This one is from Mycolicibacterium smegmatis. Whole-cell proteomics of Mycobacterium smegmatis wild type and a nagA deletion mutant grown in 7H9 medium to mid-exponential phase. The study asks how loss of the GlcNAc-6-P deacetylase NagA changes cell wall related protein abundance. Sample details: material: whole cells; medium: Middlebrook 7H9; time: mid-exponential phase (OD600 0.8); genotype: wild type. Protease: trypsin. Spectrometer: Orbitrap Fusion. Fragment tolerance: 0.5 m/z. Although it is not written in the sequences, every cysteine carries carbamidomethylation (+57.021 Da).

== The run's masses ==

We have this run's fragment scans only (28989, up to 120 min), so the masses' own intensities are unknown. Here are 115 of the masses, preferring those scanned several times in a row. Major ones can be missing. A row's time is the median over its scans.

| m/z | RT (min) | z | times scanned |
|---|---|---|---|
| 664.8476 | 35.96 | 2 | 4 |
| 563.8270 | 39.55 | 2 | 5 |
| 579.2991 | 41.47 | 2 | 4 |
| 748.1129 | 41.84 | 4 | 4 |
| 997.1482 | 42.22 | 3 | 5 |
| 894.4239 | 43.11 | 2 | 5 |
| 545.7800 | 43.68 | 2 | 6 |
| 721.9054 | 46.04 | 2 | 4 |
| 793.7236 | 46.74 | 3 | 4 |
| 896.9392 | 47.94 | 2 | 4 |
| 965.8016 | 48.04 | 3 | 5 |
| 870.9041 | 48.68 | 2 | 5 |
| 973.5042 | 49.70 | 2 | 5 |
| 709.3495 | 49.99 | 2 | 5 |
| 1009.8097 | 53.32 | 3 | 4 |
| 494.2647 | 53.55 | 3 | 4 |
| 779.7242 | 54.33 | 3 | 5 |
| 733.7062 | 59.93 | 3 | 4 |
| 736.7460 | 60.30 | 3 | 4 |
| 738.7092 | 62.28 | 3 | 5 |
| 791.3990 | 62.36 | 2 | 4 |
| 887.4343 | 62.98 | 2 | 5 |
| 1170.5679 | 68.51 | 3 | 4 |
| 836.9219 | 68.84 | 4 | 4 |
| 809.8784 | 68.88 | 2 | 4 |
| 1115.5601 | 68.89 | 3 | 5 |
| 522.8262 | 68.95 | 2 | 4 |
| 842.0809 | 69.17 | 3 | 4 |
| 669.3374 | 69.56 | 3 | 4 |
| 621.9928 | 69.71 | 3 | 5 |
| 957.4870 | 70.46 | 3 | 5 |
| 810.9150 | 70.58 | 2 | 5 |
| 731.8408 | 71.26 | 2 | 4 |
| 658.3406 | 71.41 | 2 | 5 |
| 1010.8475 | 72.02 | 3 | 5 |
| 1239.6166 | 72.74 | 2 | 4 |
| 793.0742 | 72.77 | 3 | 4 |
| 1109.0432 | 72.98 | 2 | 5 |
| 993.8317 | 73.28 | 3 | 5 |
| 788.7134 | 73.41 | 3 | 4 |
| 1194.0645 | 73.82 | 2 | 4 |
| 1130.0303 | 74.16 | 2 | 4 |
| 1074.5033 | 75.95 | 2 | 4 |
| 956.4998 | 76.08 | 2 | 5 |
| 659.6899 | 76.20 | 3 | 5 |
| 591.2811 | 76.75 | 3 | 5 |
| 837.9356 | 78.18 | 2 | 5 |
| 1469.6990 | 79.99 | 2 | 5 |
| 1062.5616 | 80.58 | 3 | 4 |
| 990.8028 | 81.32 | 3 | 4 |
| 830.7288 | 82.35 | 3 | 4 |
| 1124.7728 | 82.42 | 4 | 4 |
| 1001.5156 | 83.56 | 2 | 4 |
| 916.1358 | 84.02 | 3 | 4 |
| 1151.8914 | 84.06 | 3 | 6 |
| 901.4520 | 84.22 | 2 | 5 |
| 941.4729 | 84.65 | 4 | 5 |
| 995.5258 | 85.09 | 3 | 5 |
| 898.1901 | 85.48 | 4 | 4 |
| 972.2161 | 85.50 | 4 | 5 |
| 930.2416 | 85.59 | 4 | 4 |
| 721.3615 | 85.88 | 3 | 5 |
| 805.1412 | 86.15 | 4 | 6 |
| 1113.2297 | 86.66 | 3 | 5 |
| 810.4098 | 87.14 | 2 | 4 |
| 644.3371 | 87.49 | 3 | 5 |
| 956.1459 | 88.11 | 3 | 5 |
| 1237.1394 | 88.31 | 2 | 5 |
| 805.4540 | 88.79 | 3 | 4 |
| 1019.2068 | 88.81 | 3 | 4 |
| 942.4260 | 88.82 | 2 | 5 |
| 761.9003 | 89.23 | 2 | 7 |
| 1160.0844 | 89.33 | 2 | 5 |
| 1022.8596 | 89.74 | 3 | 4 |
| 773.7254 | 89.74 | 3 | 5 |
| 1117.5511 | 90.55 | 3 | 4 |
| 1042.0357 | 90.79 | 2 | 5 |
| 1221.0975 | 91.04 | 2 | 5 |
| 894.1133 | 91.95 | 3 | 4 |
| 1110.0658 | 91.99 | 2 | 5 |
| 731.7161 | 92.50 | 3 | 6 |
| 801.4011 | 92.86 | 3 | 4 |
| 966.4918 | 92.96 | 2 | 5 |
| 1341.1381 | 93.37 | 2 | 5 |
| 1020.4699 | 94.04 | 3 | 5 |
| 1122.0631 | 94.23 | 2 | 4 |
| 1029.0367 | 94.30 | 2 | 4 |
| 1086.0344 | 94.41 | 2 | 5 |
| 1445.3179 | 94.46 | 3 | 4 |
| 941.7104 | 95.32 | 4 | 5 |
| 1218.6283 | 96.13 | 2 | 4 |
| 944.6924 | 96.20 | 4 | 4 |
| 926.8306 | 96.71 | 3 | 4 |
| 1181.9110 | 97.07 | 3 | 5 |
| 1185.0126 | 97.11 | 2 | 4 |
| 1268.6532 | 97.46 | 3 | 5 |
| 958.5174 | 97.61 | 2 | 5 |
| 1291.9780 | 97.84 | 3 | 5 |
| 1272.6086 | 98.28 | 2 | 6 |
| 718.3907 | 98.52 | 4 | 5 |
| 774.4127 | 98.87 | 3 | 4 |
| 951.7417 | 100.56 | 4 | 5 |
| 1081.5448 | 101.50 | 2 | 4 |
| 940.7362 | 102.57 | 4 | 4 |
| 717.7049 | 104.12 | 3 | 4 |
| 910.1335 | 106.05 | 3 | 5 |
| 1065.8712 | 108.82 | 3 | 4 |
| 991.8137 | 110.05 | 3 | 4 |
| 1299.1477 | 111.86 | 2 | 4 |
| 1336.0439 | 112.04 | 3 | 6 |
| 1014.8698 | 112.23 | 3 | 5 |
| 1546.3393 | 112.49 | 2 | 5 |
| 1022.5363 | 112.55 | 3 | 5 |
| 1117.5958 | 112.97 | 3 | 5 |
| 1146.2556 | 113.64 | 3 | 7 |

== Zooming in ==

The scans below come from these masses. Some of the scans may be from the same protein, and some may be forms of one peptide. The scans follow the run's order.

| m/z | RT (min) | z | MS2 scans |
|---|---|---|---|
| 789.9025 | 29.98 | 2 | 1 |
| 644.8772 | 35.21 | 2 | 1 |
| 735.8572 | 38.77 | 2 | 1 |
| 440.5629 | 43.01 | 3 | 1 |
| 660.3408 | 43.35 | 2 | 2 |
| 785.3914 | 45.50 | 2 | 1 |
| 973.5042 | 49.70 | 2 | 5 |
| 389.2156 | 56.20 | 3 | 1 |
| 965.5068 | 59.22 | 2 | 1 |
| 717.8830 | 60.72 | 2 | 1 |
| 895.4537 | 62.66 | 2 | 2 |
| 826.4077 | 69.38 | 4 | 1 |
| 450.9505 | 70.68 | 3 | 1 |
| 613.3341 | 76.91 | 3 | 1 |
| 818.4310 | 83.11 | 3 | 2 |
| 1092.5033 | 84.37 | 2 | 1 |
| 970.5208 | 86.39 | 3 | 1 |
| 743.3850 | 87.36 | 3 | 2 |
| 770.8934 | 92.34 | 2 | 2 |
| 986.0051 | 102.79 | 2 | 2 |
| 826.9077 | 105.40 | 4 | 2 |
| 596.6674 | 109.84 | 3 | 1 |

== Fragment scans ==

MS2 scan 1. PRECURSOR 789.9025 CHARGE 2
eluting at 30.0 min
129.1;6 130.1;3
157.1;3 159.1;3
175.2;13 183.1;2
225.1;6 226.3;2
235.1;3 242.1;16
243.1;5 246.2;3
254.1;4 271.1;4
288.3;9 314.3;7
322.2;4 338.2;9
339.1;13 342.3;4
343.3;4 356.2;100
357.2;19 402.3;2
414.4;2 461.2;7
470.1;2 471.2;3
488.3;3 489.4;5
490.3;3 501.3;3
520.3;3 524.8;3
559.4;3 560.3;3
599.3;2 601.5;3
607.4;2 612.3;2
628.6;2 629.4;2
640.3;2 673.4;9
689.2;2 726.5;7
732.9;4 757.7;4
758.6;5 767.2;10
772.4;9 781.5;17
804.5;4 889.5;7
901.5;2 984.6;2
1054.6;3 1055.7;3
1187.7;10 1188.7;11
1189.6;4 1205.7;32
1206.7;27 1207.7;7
Identified fragments:
* 175.2 = y1
* 322.2 = y2
* 607.4 = y5
* 129.1 = b2
* 343.3 = b4
* 471.2 = b5
* 726.5 = b8
Best hit: AGVDKLAADMAVDFR
Probability correct: 0.35
Not ruled out: QMVEDNALFQRAR selected as M+1 (0.20)
More than one sequence is compatible with the scan.
Protein: Short-chain dehydrogenase/reductase SDR (MSMEI_2850, I7G9W8), if the peptide is right

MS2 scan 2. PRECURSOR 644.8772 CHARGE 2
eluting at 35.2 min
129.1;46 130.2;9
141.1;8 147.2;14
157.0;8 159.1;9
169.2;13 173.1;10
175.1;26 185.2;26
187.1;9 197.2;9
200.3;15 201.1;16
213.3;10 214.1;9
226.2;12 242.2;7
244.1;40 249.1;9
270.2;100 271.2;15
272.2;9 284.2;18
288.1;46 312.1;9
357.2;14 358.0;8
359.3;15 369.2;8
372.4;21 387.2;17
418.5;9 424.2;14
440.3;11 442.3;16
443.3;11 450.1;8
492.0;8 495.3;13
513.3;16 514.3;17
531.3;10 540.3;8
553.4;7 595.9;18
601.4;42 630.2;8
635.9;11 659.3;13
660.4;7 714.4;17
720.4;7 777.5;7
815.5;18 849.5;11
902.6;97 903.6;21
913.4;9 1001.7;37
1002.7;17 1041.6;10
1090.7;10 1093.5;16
Identified fragments:
* 244.1 = y2
* 372.4 = y3
* 443.3 = y4
* 514.3 = y5
* 601.4 = y6
* 714.4 = y7
* 815.5 = y8
* 902.6 = y9
* 1001.7 = y10
* 175.1 = b2
* 288.1 = b3
* 387.2 = b4
* 129.1 = y1-H2O
* 226.2 = y2-H2O
* 157.0 = b2-H2O
* 270.2 = b3-H2O
* 369.2 = b4-H2O
* 359.3 = a4
* 147.2 = y1 or a2
* 635.9 = precursor-H2O^2+
* 903.6 = y9 isotope
* 1002.7 = y10 isotope
Best hit: SSLVSTISAAKPK
Probability correct: 0.99
Protein: GTPase Obg (obg, A0R149)

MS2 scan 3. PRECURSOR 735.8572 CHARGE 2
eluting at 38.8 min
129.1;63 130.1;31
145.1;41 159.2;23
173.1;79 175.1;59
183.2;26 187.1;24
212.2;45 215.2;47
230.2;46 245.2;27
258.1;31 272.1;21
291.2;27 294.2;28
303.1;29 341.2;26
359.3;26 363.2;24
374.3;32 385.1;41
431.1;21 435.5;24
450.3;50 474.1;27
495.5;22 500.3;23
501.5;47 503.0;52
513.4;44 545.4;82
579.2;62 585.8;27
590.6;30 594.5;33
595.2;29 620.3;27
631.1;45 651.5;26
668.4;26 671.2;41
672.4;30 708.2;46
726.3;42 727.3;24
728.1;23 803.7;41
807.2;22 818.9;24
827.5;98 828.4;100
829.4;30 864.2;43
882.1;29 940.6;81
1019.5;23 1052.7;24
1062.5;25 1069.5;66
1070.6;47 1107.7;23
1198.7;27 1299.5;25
Identified fragments:
* 175.1 = y1
* 363.2 = y3
* 450.3 = y4
* 579.2 = y5
* 726.3 = y6
* 827.5 = y7
* 940.6 = y8
* 1069.5 = y9
* 173.1 = b2
* 245.2 = y2-NH3
* 145.1 = a2
* 727.3 = y6 isotope
* 1070.6 = y9 isotope
Best hit: TATQEITFESTSR
Probability correct: 0.99
Protein: 2-hydroxy-6-ketonona-2,4-dienedioic acid hydrolase (MSMEG_6037, A0R523)

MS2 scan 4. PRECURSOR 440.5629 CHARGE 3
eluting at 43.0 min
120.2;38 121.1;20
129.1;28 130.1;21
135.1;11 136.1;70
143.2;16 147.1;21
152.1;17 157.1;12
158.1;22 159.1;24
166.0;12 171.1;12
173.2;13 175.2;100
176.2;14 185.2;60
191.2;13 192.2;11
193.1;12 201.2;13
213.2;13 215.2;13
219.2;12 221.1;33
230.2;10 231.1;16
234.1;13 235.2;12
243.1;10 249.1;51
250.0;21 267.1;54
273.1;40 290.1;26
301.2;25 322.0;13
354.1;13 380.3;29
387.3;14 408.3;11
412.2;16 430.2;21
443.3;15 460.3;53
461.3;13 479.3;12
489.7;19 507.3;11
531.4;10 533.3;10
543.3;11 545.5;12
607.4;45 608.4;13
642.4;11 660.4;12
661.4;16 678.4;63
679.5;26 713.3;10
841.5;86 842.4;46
Identified fragments:
* 175.2 = y1
* 290.1 = y2
* 460.3 = y4
* 607.4 = y5
* 678.4 = y6
* 841.5 = y7
* 489.7 = y8^2+
* 213.2 = b2
* 479.3 = b4
* 642.4 = b5
* 713.3 = b6
* 158.1 = y1-NH3
* 273.1 = y2-NH3
* 443.3 = y4-NH3
* 185.2 = a2
* 120.2 = immonium F
* 136.1 = immonium Y
* 608.4 = y5 isotope
* 679.5 = y6 isotope
* 842.4 = y7 isotope
Best hit: VIEHYAFGIDR
Probability correct: 0.99
Protein: Monooxygenase (MSMEG_5732, A0R477)

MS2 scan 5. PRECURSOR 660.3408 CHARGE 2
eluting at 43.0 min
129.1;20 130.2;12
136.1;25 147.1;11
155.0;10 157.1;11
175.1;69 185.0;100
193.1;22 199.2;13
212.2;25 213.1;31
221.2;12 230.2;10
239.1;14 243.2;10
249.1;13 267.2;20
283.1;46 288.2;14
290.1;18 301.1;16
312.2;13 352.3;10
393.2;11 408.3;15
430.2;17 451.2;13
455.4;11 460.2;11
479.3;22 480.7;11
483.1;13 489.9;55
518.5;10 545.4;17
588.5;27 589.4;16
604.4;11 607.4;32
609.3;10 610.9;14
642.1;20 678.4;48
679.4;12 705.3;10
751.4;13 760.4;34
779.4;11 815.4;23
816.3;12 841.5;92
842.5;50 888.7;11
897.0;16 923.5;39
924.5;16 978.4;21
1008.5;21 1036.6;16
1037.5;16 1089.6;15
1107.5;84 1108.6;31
The same neutral mass as scan 4, at another charge and at about the same time. The peaks in common include that scan's b4, y1, y2, y4, y5, y6, y7 and y8^2+.
Identified fragments:
* 175.1 = y1
* 290.1 = y2
* 460.2 = y4
* 607.4 = y5
* 678.4 = y6
* 841.5 = y7
* 978.4 = y8
* 489.9 = y8^2+
* 1107.5 = y9
* 610.9 = y10^2+
* 213.1 = b2
* 479.3 = b4
* 157.1 = y1-H2O
* 185.0 = a2
* 451.2 = a4
* 136.1 = immonium Y
* 679.4 = y6 isotope
* 842.5 = y7 isotope
* 1108.6 = y9 isotope
Best hit: VIEHYAFGIDR
Probability correct: 0.99
Protein: Monooxygenase (MSMEG_5732, A0R477)

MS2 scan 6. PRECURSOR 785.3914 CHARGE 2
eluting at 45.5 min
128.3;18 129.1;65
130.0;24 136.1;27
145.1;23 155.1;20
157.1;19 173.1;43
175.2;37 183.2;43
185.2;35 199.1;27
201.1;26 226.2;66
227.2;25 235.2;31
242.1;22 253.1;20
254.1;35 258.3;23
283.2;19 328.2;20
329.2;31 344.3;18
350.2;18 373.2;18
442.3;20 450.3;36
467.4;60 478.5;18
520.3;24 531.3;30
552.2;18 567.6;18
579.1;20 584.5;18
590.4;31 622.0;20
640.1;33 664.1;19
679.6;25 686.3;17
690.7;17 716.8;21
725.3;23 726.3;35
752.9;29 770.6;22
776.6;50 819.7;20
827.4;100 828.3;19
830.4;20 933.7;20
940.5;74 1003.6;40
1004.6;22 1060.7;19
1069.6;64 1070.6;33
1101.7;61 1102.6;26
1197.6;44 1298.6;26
Compared with scan 3, the neutral mass is about 99.07 Da heavier. The peaks in common include scan 3's y1, y4, y6, y7, y8 and y9.
Identified fragments:
* 175.2 = y1
* 450.3 = y4
* 726.3 = y6
* 827.4 = y7
* 940.5 = y8
* 1069.6 = y9
* 1197.6 = y10
* 1298.6 = y11
* 201.1 = b2
* 373.2 = b4
* 157.1 = y1-H2O
* 183.2 = b2-H2O
* 254.1 = b3-H2O
* 173.1 = a2
* 776.6 = precursor-H2O^2+
* 828.3 = y7 isotope
* 1070.6 = y9 isotope
Best hit: VTATQEITFESTSR
Probability correct: 0.99
Protein: 2-hydroxy-6-ketonona-2,4-dienedioic acid hydrolase (MSMEG_6037, A0R523)

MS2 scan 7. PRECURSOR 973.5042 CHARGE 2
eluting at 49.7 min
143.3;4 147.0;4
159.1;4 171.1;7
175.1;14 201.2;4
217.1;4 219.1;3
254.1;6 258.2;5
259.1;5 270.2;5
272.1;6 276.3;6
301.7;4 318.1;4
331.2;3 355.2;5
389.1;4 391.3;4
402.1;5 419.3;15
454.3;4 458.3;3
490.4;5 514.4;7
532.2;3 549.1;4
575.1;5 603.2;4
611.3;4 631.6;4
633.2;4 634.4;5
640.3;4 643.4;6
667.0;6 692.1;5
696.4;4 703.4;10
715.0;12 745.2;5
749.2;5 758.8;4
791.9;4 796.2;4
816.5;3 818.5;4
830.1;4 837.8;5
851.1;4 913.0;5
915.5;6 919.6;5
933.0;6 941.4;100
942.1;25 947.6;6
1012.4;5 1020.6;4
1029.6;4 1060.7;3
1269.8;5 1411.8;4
Identified fragments:
* 175.1 = y1
* 331.2 = y2
* 703.4 = y6
* 818.5 = y7
* 1020.6 = y9
* 715.0 = y13^2+
* 201.2 = b2
* 272.1 = b3
* 419.3 = b4
* 1411.8 = y13-NH3
* 254.1 = b3-H2O
* 696.4 = b7-H2O
* 490.4 = a5
Best hit: VTAM[Oxidation]VPVVLSDDAETARR
Probability correct: 0.99
Protein: Monooxygenase (MSMEG_5732, A0R477)

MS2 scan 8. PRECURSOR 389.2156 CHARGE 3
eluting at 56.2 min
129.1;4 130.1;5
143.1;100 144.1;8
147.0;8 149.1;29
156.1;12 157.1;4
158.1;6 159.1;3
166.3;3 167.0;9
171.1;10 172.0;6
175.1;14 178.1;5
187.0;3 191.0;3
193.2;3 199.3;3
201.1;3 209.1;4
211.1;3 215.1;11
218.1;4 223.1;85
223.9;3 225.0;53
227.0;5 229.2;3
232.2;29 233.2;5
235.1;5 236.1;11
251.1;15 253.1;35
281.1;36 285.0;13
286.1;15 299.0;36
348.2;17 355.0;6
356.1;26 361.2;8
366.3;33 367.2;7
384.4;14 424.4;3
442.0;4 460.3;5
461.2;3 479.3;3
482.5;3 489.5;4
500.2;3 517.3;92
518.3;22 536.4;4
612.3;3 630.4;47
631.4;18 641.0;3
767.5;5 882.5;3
Identified fragments:
* 175.1 = y1
* 232.2 = y2
* 361.2 = y3
* 460.3 = y4
* 517.3 = y5
* 630.4 = y6
* 767.5 = y7
* 384.4 = y7^2+
* 882.5 = y8
* 171.1 = b2
* 536.4 = b5
* 158.1 = y1-NH3
* 215.1 = y2-NH3
* 500.2 = y5-NH3
* 143.1 = a2
* 518.3 = y5 isotope
* 631.4 = y6 isotope
Best hit: GLLDHLGVEGR
Probability correct: 0.99
Protein: 2-hydroxy-6-ketonona-2,4-dienedioic acid hydrolase (MSMEG_6037, A0R523)

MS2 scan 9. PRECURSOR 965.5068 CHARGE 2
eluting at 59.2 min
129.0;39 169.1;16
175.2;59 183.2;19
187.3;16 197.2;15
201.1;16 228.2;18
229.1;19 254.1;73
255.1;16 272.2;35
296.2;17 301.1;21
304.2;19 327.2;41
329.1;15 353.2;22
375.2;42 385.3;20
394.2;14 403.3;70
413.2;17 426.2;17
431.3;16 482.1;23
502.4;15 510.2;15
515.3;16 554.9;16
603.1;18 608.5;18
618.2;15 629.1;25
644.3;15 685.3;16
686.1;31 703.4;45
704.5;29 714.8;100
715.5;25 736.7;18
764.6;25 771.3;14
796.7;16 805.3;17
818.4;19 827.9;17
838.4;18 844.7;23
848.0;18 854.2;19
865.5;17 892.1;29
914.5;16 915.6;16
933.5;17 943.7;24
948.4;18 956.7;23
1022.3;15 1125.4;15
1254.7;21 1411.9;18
Relative to scan 7, the neutral mass is about 15.99 Da lighter. Shared peaks include scan 7's b2, b3, y1, y6, y7 and y13^2+. Shifted by that mass: scan 7's b4 to 403.3.
Identified fragments:
* 175.2 = y1
* 703.4 = y6
* 818.4 = y7
* 933.5 = y8
* 714.8 = y13^2+
* 764.6 = y14^2+
* 865.5 = y16^2+
* 201.1 = b2
* 272.2 = b3
* 403.3 = b4
* 502.4 = b5
* 183.2 = b2-H2O
* 254.1 = b3-H2O
* 375.2 = a4
* 385.3 = b4-H2O or y3-NH3
* 956.7 = precursor-H2O^2+
Best hit: VTAMVPVVLSDDAETARR
Probability correct: 0.99
Protein: Monooxygenase (MSMEG_5732, A0R477)

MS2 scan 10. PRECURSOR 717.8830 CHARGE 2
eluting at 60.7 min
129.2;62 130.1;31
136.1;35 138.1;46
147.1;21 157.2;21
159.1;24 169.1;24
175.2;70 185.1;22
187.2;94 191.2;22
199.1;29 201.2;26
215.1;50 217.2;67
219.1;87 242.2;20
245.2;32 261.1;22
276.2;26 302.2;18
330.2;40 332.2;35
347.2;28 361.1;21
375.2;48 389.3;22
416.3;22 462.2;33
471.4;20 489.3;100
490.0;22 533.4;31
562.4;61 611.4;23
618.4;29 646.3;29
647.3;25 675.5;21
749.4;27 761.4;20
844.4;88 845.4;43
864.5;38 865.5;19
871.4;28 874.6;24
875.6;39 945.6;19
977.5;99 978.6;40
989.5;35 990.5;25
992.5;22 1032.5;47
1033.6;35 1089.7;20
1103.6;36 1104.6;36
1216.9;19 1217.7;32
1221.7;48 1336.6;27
Identified fragments:
* 175.2 = y1
* 276.2 = y2
* 347.2 = y3
* 618.4 = y6
* 844.4 = y8
* 945.6 = y9
* 1032.5 = y10
* 1103.6 = y11
* 219.1 = b2
* 332.2 = b3
* 157.2 = y1-H2O
* 201.2 = b2-H2O
* 191.2 = a2
* 845.4 = y8 isotope
* 1033.6 = y10 isotope
Best hit: FAIASTPESLAATR
Probability correct: 0.99
Protein: 2-hydroxy-6-ketonona-2,4-dienedioic acid hydrolase (MSMEG_6037, A0R523)

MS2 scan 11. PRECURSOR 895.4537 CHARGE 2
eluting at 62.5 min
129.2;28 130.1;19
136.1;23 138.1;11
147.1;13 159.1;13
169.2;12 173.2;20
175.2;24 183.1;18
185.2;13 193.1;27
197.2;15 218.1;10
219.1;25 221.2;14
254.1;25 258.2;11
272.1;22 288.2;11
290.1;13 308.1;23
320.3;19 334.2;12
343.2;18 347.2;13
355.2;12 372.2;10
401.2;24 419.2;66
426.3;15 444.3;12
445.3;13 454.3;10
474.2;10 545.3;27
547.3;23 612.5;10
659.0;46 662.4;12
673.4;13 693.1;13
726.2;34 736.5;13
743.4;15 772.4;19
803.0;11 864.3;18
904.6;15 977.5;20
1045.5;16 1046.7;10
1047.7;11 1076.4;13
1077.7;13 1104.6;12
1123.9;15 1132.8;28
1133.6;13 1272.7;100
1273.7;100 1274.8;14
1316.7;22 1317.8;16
Relative to scan 7, the neutral mass is about 156.10 Da lighter. The peaks in common include that scan's b3, b4 and y1. Moved by the same mass: scan 7's y6 to 547.3 (y5 here), y7 to 662.4 (y6 here), y9 to 864.3 (y8 here).
Identified fragments:
* 175.2 = y1
* 347.2 = y3
* 547.3 = y5
* 662.4 = y6
* 864.3 = y8
* 977.5 = y9
* 1076.4 = y10
* 1272.7 = y12
* 272.1 = b3
* 419.2 = b4
* 183.1 = b2-H2O
* 254.1 = b3-H2O
* 401.2 = b4-H2O
* 173.2 = a2
* 1273.7 = y12 isotope
Best hit: VTAM[Oxidation]VPVVLSDDAETAR
Probability correct: 0.99
Protein: Monooxygenase (MSMEG_5732, A0R477)

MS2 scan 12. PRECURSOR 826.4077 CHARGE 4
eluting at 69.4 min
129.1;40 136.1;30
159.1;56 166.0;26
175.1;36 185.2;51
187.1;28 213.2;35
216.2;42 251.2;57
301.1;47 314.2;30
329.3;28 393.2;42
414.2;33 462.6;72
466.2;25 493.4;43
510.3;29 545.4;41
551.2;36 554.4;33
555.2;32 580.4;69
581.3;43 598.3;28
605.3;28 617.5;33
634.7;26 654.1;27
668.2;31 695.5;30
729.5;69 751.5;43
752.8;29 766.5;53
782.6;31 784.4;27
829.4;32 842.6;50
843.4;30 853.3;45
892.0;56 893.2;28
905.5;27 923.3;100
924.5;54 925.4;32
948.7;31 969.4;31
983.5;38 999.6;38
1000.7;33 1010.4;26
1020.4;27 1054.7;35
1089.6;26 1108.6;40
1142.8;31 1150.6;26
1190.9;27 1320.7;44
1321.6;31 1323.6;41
Identified fragments:
* 175.1 = y1
* 493.4 = y4
* 580.4 = y5
* 766.5 = y6
* 853.3 = y7
* 1320.7 = y14
* 842.6 = y17^2+
* 892.0 = y18^2+
* 948.7 = y19^2+
* 1190.9 = y24^2+
* 251.2 = b2
* 414.2 = b3
* 551.2 = b4
* 751.5 = b6
* 554.4 = b10^2+
* 654.1 = b12^2+
* 905.5 = b8-H2O
* 695.5 = b13-H2O^2+
* 1150.6 = a11
* 923.3 = b8 or b17^2+
* 1020.4 = b9 or b19^2+
* 1089.6 = b10-H2O or y22-H2O^2+
* 136.1 = immonium Y
* 159.1 = immonium W
* 1321.6 = y14 isotope
Best hit: LHYHEAGDPSAQTIVLLHGGGPGAASWSNFGR
Probability correct: 0.99
Protein: 2-hydroxy-6-ketonona-2,4-dienedioic acid hydrolase (MSMEG_6037, A0R523)

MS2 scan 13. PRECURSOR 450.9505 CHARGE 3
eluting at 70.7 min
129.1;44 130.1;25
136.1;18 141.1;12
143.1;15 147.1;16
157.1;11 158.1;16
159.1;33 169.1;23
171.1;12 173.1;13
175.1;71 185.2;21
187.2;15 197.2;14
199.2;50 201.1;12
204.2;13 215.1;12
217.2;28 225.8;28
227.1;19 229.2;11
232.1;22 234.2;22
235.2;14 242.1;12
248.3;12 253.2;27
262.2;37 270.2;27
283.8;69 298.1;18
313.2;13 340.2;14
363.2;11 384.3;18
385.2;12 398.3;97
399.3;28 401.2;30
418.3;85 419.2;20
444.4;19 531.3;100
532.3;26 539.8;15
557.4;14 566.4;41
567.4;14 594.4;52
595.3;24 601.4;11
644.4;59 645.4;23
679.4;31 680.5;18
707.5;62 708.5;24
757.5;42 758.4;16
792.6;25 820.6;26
Identified fragments:
* 175.1 = y1
* 232.1 = y2
* 418.3 = y3
* 531.3 = y4
* 644.4 = y5
* 757.5 = y6
* 270.2 = b2
* 398.3 = b3
* 248.3 = b4^2+
* 594.4 = b5
* 707.5 = b6
* 820.6 = b7
* 157.1 = y1-H2O
* 158.1 = y1-NH3
* 215.1 = y2-NH3
* 253.2 = b2-NH3
* 159.1 = immonium W
* 399.3 = b3 isotope
* 419.2 = y3 isotope
* 532.3 = y4 isotope
* 595.3 = b5 isotope
* 645.4 = y5 isotope
* 708.5 = b6 isotope
* 758.4 = y6 isotope
Best hit: LRQPVLLIWGR
Probability correct: 0.99
Protein: 2-hydroxy-6-ketonona-2,4-dienedioic acid hydrolase (MSMEG_6037, A0R523)

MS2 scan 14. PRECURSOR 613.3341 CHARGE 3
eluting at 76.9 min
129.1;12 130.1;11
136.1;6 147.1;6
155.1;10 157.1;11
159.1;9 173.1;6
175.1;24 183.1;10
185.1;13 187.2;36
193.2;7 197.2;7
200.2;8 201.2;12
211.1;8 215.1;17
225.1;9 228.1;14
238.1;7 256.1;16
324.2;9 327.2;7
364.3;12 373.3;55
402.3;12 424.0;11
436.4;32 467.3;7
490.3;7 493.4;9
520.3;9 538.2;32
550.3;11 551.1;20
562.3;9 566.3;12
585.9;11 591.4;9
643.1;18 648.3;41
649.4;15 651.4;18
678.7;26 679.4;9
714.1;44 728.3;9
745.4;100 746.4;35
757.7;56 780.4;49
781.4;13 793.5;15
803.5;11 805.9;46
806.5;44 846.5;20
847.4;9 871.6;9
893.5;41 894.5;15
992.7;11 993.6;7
Identified fragments:
* 175.1 = y1
* 402.3 = y3
* 871.6 = y8
* 436.4 = y8^2+
* 550.3 = y10^2+
* 585.9 = y11^2+
* 643.1 = y12^2+
* 678.7 = y13^2+
* 714.1 = y14^2+
* 757.7 = y15^2+
* 805.9 = y16^2+
* 228.1 = b2
* 157.1 = y1-H2O
* 211.1 = b2-NH3
* 651.4 = b7-NH3
* 745.4 = b16-H2O^2+
* 200.2 = a2
Best hit: INPSAANAIDGLIADARR
Probability correct: 0.99
Protein: Monooxygenase (MSMEG_5732, A0R477)

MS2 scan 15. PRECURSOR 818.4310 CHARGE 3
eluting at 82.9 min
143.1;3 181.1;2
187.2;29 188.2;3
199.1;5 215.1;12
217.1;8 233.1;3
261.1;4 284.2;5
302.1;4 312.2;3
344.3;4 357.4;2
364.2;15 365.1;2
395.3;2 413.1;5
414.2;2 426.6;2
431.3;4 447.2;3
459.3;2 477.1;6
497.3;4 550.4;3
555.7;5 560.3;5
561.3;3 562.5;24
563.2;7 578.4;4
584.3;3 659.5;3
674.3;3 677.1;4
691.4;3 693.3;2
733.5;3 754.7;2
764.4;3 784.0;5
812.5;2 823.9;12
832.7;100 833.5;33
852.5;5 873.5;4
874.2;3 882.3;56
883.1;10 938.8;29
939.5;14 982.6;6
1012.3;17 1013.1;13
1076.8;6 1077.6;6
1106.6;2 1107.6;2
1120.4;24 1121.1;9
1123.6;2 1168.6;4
Identified fragments:
* 497.3 = y4
* 852.5 = y8
* 1123.6 = y11
* 562.5 = y11^2+
* 733.5 = y14^2+
* 784.0 = y15^2+
* 832.7 = y16^2+
* 882.3 = y17^2+
* 938.8 = y18^2+
* 1012.3 = y19^2+
* 1076.8 = y20^2+
* 1120.4 = y21^2+
* 215.1 = b2
* 302.1 = b3
* 431.3 = b4
* 578.4 = b5
* 691.4 = b6
* 764.4 = y7-NH3
* 284.2 = b3-H2O
* 560.3 = b5-H2O
* 187.2 = a2
Best hit: TLSEFIVPTINDAAEAAGRPQPR
Probability correct: 0.99
Protein: Monooxygenase (MSMEG_5732, A0R477)

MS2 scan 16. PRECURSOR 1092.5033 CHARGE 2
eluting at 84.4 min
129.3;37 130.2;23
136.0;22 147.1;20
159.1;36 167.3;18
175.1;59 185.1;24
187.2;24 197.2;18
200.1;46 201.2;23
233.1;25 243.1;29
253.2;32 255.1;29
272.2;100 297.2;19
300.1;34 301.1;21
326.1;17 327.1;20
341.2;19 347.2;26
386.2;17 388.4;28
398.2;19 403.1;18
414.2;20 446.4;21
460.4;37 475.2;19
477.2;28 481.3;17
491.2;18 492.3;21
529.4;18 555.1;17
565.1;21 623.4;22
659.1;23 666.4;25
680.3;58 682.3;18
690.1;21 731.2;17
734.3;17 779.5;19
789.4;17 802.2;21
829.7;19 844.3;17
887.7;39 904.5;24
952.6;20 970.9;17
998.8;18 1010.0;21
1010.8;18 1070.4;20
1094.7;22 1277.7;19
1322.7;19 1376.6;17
Identified fragments:
* 175.1 = y1
* 347.2 = y3
* 460.4 = y4
* 623.4 = y5
* 680.3 = y6
* 779.5 = y7
* 1094.7 = y10
* 1322.7 = y12
* 300.1 = b2
* 481.3 = b4-H2O
* 272.2 = a2
* 136.0 = immonium Y
Best hit: WIAQTDFNNDEAVGYLGDR
Probability correct: 0.99
Protein: GTPase Obg (obg, A0R149)

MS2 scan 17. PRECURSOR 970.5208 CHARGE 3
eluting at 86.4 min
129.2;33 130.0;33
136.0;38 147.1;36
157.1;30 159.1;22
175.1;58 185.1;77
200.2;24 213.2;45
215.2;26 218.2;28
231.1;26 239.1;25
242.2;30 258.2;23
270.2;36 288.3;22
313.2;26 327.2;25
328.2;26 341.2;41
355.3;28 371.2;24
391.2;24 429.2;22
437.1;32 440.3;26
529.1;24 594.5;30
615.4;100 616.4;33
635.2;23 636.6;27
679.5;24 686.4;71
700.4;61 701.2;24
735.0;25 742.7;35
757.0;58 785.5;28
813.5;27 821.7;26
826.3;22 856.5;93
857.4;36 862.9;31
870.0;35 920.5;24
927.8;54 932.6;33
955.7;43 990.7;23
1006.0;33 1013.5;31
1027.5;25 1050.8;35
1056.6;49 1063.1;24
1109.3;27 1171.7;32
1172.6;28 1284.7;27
Identified fragments:
* 175.1 = y1
* 231.1 = y4^2+
* 615.4 = y6
* 686.4 = y7
* 785.5 = y8
* 856.5 = y9
* 955.7 = y10
* 1056.6 = y11
* 529.1 = y11^2+
* 1171.7 = y12
* 1284.7 = y13
* 213.2 = b2
* 270.2 = b3
* 341.2 = b4
* 700.4 = b13^2+
* 757.0 = b14^2+
* 813.5 = b15^2+
* 870.0 = b16^2+
* 927.8 = b17^2+
* 1027.5 = b19^2+
* 1063.1 = b20^2+
* 157.1 = y1-H2O
* 215.2 = y2-NH3
* 185.1 = a2
* 242.2 = a3
* 616.4 = y6 isotope
* 857.4 = y9 isotope
* 1172.6 = y12 isotope
Best hit: LVGALVNEVHDDHLLLDTVAVAPGTQGR
Probability correct: 0.99
Protein: Acetyltransferase (MSMEG_0187, A0QNW6)

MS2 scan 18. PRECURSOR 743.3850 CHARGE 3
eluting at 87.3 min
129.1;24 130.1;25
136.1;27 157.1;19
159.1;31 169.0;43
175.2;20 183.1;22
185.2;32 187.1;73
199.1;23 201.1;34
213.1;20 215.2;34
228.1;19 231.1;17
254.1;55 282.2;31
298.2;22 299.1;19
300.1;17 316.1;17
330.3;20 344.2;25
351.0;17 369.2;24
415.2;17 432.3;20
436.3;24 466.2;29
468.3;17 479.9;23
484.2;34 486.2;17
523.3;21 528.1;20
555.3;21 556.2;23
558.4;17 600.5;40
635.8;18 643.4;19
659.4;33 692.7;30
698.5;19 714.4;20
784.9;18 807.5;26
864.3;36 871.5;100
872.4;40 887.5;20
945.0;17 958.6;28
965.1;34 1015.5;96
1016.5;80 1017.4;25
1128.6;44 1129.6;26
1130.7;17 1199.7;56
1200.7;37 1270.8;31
Identified fragments:
* 432.3 = y3
* 659.4 = y5
* 330.3 = y5^2+
* 871.5 = y7
* 436.3 = y7^2+
* 958.6 = y8
* 1015.5 = y9
* 1128.6 = y10
* 1199.7 = y11
* 600.5 = y11^2+
* 1270.8 = y12
* 692.7 = y13^2+
* 807.5 = y15^2+
* 864.3 = y16^2+
* 965.1 = y18^2+
* 187.1 = b2
* 129.1 = y1-H2O
* 415.2 = y3-NH3
* 282.2 = b3-H2O
* 369.2 = b4-H2O
* 159.1 = a2
* 479.9 = y8^2+ or b9^2+
* 635.8 = y12^2+ or b13^2+
* 872.4 = y7 isotope
* 1129.6 = y10 isotope
* 1200.7 = y11 isotope
Best hit: EGISDLTELAALGSPDQVREK
Probability correct: 0.99
Protein: Monooxygenase (MSMEG_5732, A0R477)

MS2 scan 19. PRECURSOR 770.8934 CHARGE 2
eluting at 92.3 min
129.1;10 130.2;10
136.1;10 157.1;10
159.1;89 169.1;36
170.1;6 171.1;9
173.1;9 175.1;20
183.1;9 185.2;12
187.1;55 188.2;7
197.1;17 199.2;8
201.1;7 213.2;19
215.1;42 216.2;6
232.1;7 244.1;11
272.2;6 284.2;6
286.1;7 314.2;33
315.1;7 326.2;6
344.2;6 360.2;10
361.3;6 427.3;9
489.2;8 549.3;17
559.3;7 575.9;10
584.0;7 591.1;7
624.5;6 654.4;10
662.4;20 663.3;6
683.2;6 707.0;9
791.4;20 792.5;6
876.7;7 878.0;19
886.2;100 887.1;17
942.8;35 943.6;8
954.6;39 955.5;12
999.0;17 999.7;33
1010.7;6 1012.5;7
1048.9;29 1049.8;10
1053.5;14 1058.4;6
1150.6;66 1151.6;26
Identified fragments:
* 175.1 = y1
* 361.3 = y3
* 549.3 = y5
* 662.4 = y6
* 791.4 = y7
* 954.6 = y8
* 1053.5 = y9
* 1150.6 = y10
* 575.9 = y10^2+
* 157.1 = y1-H2O
* 244.1 = y2-H2O
* 344.2 = y3-NH3
* 187.1 = b2-H2O
* 559.3 = a5
* 136.1 = immonium Y
* 159.1 = immonium W
* 663.3 = y6 isotope
* 792.5 = y7 isotope
* 955.5 = y8 isotope
* 1151.6 = y10 isotope
Best hit: FGWPVYEISTVSR
Probability correct: 0.99
Protein: GTPase Obg (obg, A0R149)

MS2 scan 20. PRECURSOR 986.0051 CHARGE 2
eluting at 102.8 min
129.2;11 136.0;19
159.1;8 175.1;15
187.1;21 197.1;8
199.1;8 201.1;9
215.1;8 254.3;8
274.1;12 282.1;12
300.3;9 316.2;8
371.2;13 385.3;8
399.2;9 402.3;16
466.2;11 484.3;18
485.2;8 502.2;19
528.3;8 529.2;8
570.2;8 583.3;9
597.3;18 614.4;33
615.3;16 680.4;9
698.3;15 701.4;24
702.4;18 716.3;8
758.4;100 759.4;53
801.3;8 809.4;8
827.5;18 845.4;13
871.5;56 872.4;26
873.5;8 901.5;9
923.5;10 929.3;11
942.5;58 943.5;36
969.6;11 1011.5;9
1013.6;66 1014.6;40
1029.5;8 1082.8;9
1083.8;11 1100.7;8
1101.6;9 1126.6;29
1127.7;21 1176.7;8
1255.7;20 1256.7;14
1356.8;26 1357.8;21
Relative to scan 18, the neutral mass is about 257.14 Da lighter. Shared peaks include scan 18's b2. Moved by the same mass: that scan's y3 to 175.1 (y1 here), y5 to 402.3 (y3 here), y7 to 614.4 (y5 here), y8 to 701.4 (y6 here), y9 to 758.4 (y7 here).
Identified fragments:
* 175.1 = y1
* 274.1 = y2
* 402.3 = y3
* 614.4 = y5
* 701.4 = y6
* 758.4 = y7
* 871.5 = y8
* 942.5 = y9
* 1013.6 = y10
* 1126.6 = y11
* 1255.7 = y12
* 1356.8 = y13
* 187.1 = b2
* 300.3 = b3
* 502.2 = b5
* 615.3 = b6
* 716.3 = b7
* 845.4 = b8
* 1029.5 = b10
* 1100.7 = b11
* 385.3 = y3-NH3
* 282.1 = b3-H2O
* 484.3 = b5-H2O
* 698.3 = b7-H2O
* 1011.5 = b10-H2O
* 159.1 = a2
* 597.3 = b6-H2O or y5-NH3
* 827.5 = b8-H2O or y16-H2O^2+
* 759.4 = y7 isotope
* 872.4 = y8 isotope
* 943.5 = y9 isotope
* 1014.6 = y10 isotope
* 1127.7 = y11 isotope
* 1256.7 = y12 isotope
Best hit: EGISDLTELAALGSPDQVR
Probability correct: 0.99
Protein: Monooxygenase (MSMEG_5732, A0R477)

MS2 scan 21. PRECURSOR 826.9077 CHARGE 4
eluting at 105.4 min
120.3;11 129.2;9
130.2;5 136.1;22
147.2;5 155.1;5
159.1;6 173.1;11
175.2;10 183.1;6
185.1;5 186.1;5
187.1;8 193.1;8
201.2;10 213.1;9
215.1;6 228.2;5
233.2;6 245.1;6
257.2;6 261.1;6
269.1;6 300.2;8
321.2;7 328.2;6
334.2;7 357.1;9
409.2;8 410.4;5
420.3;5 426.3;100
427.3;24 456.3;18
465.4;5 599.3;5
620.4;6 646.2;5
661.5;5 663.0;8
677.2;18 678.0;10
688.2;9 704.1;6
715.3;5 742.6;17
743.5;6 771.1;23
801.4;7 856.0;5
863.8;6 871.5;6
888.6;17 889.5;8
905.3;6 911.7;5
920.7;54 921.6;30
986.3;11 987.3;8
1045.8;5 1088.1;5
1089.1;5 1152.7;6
Identified fragments:
* 175.2 = y1
* 426.3 = y4
* 888.6 = y8
* 456.3 = b4
* 257.2 = b5^2+
* 620.4 = b11^2+
* 677.2 = b12^2+
* 742.6 = b13^2+
* 771.1 = b14^2+
* 920.7 = b17^2+
* 986.3 = b18^2+
* 1088.1 = b20^2+
* 1152.7 = b21^2+
* 409.2 = y4-NH3
* 871.5 = y8-NH3
* 129.2 = a1
* 120.3 = immonium F
* 427.3 = y4 isotope
* 889.5 = y8 isotope
Best hit: RSPDGRENLLTIMGPSDMFGELSIFDPGPR
Probability correct: 0.99
Protein: CRP-like cAMP-activated global transcriptional regulator (MSMEI_6029, I7GFH6)

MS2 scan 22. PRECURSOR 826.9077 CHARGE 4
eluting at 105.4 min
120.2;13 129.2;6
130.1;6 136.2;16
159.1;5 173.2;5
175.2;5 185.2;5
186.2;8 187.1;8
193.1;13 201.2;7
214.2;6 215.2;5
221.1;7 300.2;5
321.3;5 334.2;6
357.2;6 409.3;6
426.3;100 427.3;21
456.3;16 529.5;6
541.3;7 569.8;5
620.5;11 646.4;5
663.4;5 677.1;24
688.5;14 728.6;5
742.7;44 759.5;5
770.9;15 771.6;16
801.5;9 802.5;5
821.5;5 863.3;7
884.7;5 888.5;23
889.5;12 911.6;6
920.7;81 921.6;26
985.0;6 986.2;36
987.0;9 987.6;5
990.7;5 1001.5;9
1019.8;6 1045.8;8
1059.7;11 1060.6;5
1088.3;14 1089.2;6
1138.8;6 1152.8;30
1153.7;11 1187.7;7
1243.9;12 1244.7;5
The same precursor as scan 21 and at about the same time. Shared peaks include that scan's b14^2+, b17^2+, b18^2+, b20^2+, b21^2+, y1, y4 and y8.
Identified fragments:
* 175.2 = y1
* 426.3 = y4
* 541.3 = y5
* 688.5 = y6
* 801.5 = y7
* 888.5 = y8
* 1001.5 = y9
* 1187.7 = y11
* 456.3 = b4
* 1138.8 = b10
* 620.5 = b11^2+
* 677.1 = b12^2+
* 742.7 = b13^2+
* 770.9 = b14^2+
* 920.7 = b17^2+
* 986.2 = b18^2+
* 1059.7 = b19^2+
* 1088.3 = b20^2+
* 1152.8 = b21^2+
* 409.3 = y4-NH3
* 1243.9 = b23-H2O^2+
* 129.2 = a1
* 120.2 = immonium F
* 427.3 = y4 isotope
* 802.5 = y7 isotope
* 889.5 = y8 isotope
Best hit: RSPDGRENLLTIMGPSDMFGELSIFDPGPR
Probability correct: 0.99
Protein: CRP-like cAMP-activated global transcriptional regulator (MSMEI_6029, I7GFH6)

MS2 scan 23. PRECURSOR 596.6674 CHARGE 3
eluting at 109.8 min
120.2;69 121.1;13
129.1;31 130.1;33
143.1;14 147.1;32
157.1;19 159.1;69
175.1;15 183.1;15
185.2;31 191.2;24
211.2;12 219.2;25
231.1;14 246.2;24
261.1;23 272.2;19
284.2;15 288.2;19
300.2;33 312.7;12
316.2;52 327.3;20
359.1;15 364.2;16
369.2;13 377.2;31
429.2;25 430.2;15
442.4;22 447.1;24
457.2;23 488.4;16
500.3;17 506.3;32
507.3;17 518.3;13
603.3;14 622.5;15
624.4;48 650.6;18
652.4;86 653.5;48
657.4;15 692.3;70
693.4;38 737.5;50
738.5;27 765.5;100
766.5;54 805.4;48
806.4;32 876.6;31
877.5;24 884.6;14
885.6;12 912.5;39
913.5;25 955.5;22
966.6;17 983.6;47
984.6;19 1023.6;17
Identified fragments:
* 147.1 = y1
* 246.2 = y2
* 377.2 = y3
* 506.3 = y4
* 692.3 = y5
* 805.4 = y6
* 876.6 = y7
* 1023.6 = y8
* 652.4 = b6
* 765.5 = b7
* 912.5 = b8
* 983.6 = b9
* 129.1 = y1-H2O
* 120.2 = immonium F
* 159.1 = immonium W
* 653.5 = b6 isotope
* 693.4 = y5 isotope
* 766.5 = b7 isotope
* 806.4 = y6 isotope
* 913.5 = b8 isotope
* 984.6 = b9 isotope
Best hit: DGLRPLIFALWEMVK
Probability correct: 0.99
Protein: GTPase Obg (obg, A0R149)

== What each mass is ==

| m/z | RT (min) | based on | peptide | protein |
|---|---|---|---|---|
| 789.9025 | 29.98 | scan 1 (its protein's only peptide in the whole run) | AGVDKLAADMAVDFR (only a guess) | Short-chain dehydrogenase/reductase SDR (I7G9W8), if the peptide is right (rests on one peptide) |
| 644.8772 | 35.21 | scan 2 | SSLVSTISAAKPK | obg |
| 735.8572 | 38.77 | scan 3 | TATQEITFESTSR | 2-hydroxy-6-ketonona-2,4-dienedioic acid hydrolase (A0R523) |
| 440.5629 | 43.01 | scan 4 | VIEHYAFGIDR | Monooxygenase (A0R477) |
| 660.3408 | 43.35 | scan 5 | VIEHYAFGIDR | Monooxygenase (A0R477) |
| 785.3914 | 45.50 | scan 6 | VTATQEITFESTSR | 2-hydroxy-6-ketonona-2,4-dienedioic acid hydrolase (A0R523) |
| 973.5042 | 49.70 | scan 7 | VTAM[Oxidation]VPVVLSDDAETARR | Monooxygenase (A0R477) |
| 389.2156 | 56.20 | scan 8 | GLLDHLGVEGR | 2-hydroxy-6-ketonona-2,4-dienedioic acid hydrolase (A0R523) |
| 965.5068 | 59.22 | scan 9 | VTAMVPVVLSDDAETARR | Monooxygenase (A0R477) |
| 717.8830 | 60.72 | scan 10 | FAIASTPESLAATR | 2-hydroxy-6-ketonona-2,4-dienedioic acid hydrolase (A0R523) |
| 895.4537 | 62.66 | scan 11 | VTAM[Oxidation]VPVVLSDDAETAR | Monooxygenase (A0R477) |
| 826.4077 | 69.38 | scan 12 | LHYHEAGDPSAQTIVLLHGGGPGAASWSNFGR | 2-hydroxy-6-ketonona-2,4-dienedioic acid hydrolase (A0R523) |
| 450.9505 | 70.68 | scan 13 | LRQPVLLIWGR | 2-hydroxy-6-ketonona-2,4-dienedioic acid hydrolase (A0R523) |
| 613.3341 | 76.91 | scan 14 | INPSAANAIDGLIADARR | Monooxygenase (A0R477) |
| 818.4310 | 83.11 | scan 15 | TLSEFIVPTINDAAEAAGRPQPR | Monooxygenase (A0R477) |
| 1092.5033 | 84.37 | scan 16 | WIAQTDFNNDEAVGYLGDR | obg |
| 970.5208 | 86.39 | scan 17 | LVGALVNEVHDDHLLLDTVAVAPGTQGR | Acetyltransferase (A0QNW6) |
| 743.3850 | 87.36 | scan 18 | EGISDLTELAALGSPDQVREK | Monooxygenase (A0R477) |
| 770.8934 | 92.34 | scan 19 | FGWPVYEISTVSR | obg |
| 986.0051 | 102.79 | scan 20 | EGISDLTELAALGSPDQVR | Monooxygenase (A0R477) |
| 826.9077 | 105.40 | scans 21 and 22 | RSPDGRENLLTIMGPSDMFGELSIFDPGPR | CRP-like cAMP-activated global transcriptional regulator (I7GFH6) |
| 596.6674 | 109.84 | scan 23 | DGLRPLIFALWEMVK | obg |

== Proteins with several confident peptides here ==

- Scans 2, 16, 19 and 23: 4 peptides of GTPase Obg (obg, A0R149). These scans cover residues 173-185, 314-341 and 387-405 of its 485 residues.
- Scans 3, 6, 8, 10, 12 and 13: 6 peptides of 2-hydroxy-6-ketonona-2,4-dienedioic acid hydrolase (MSMEG_6037, A0R523). These scans cover residues 2-15, 28-59, 100-110, 196-209 and 232-242 of its 292 residues.
- Scans 4, 5, 7, 9, 11, 14, 15, 18 and 20: 7 peptides of Monooxygenase (MSMEG_5732, A0R477). These scans cover residues 11-28, 103-113, 190-230 and 252-272 of its 306 residues.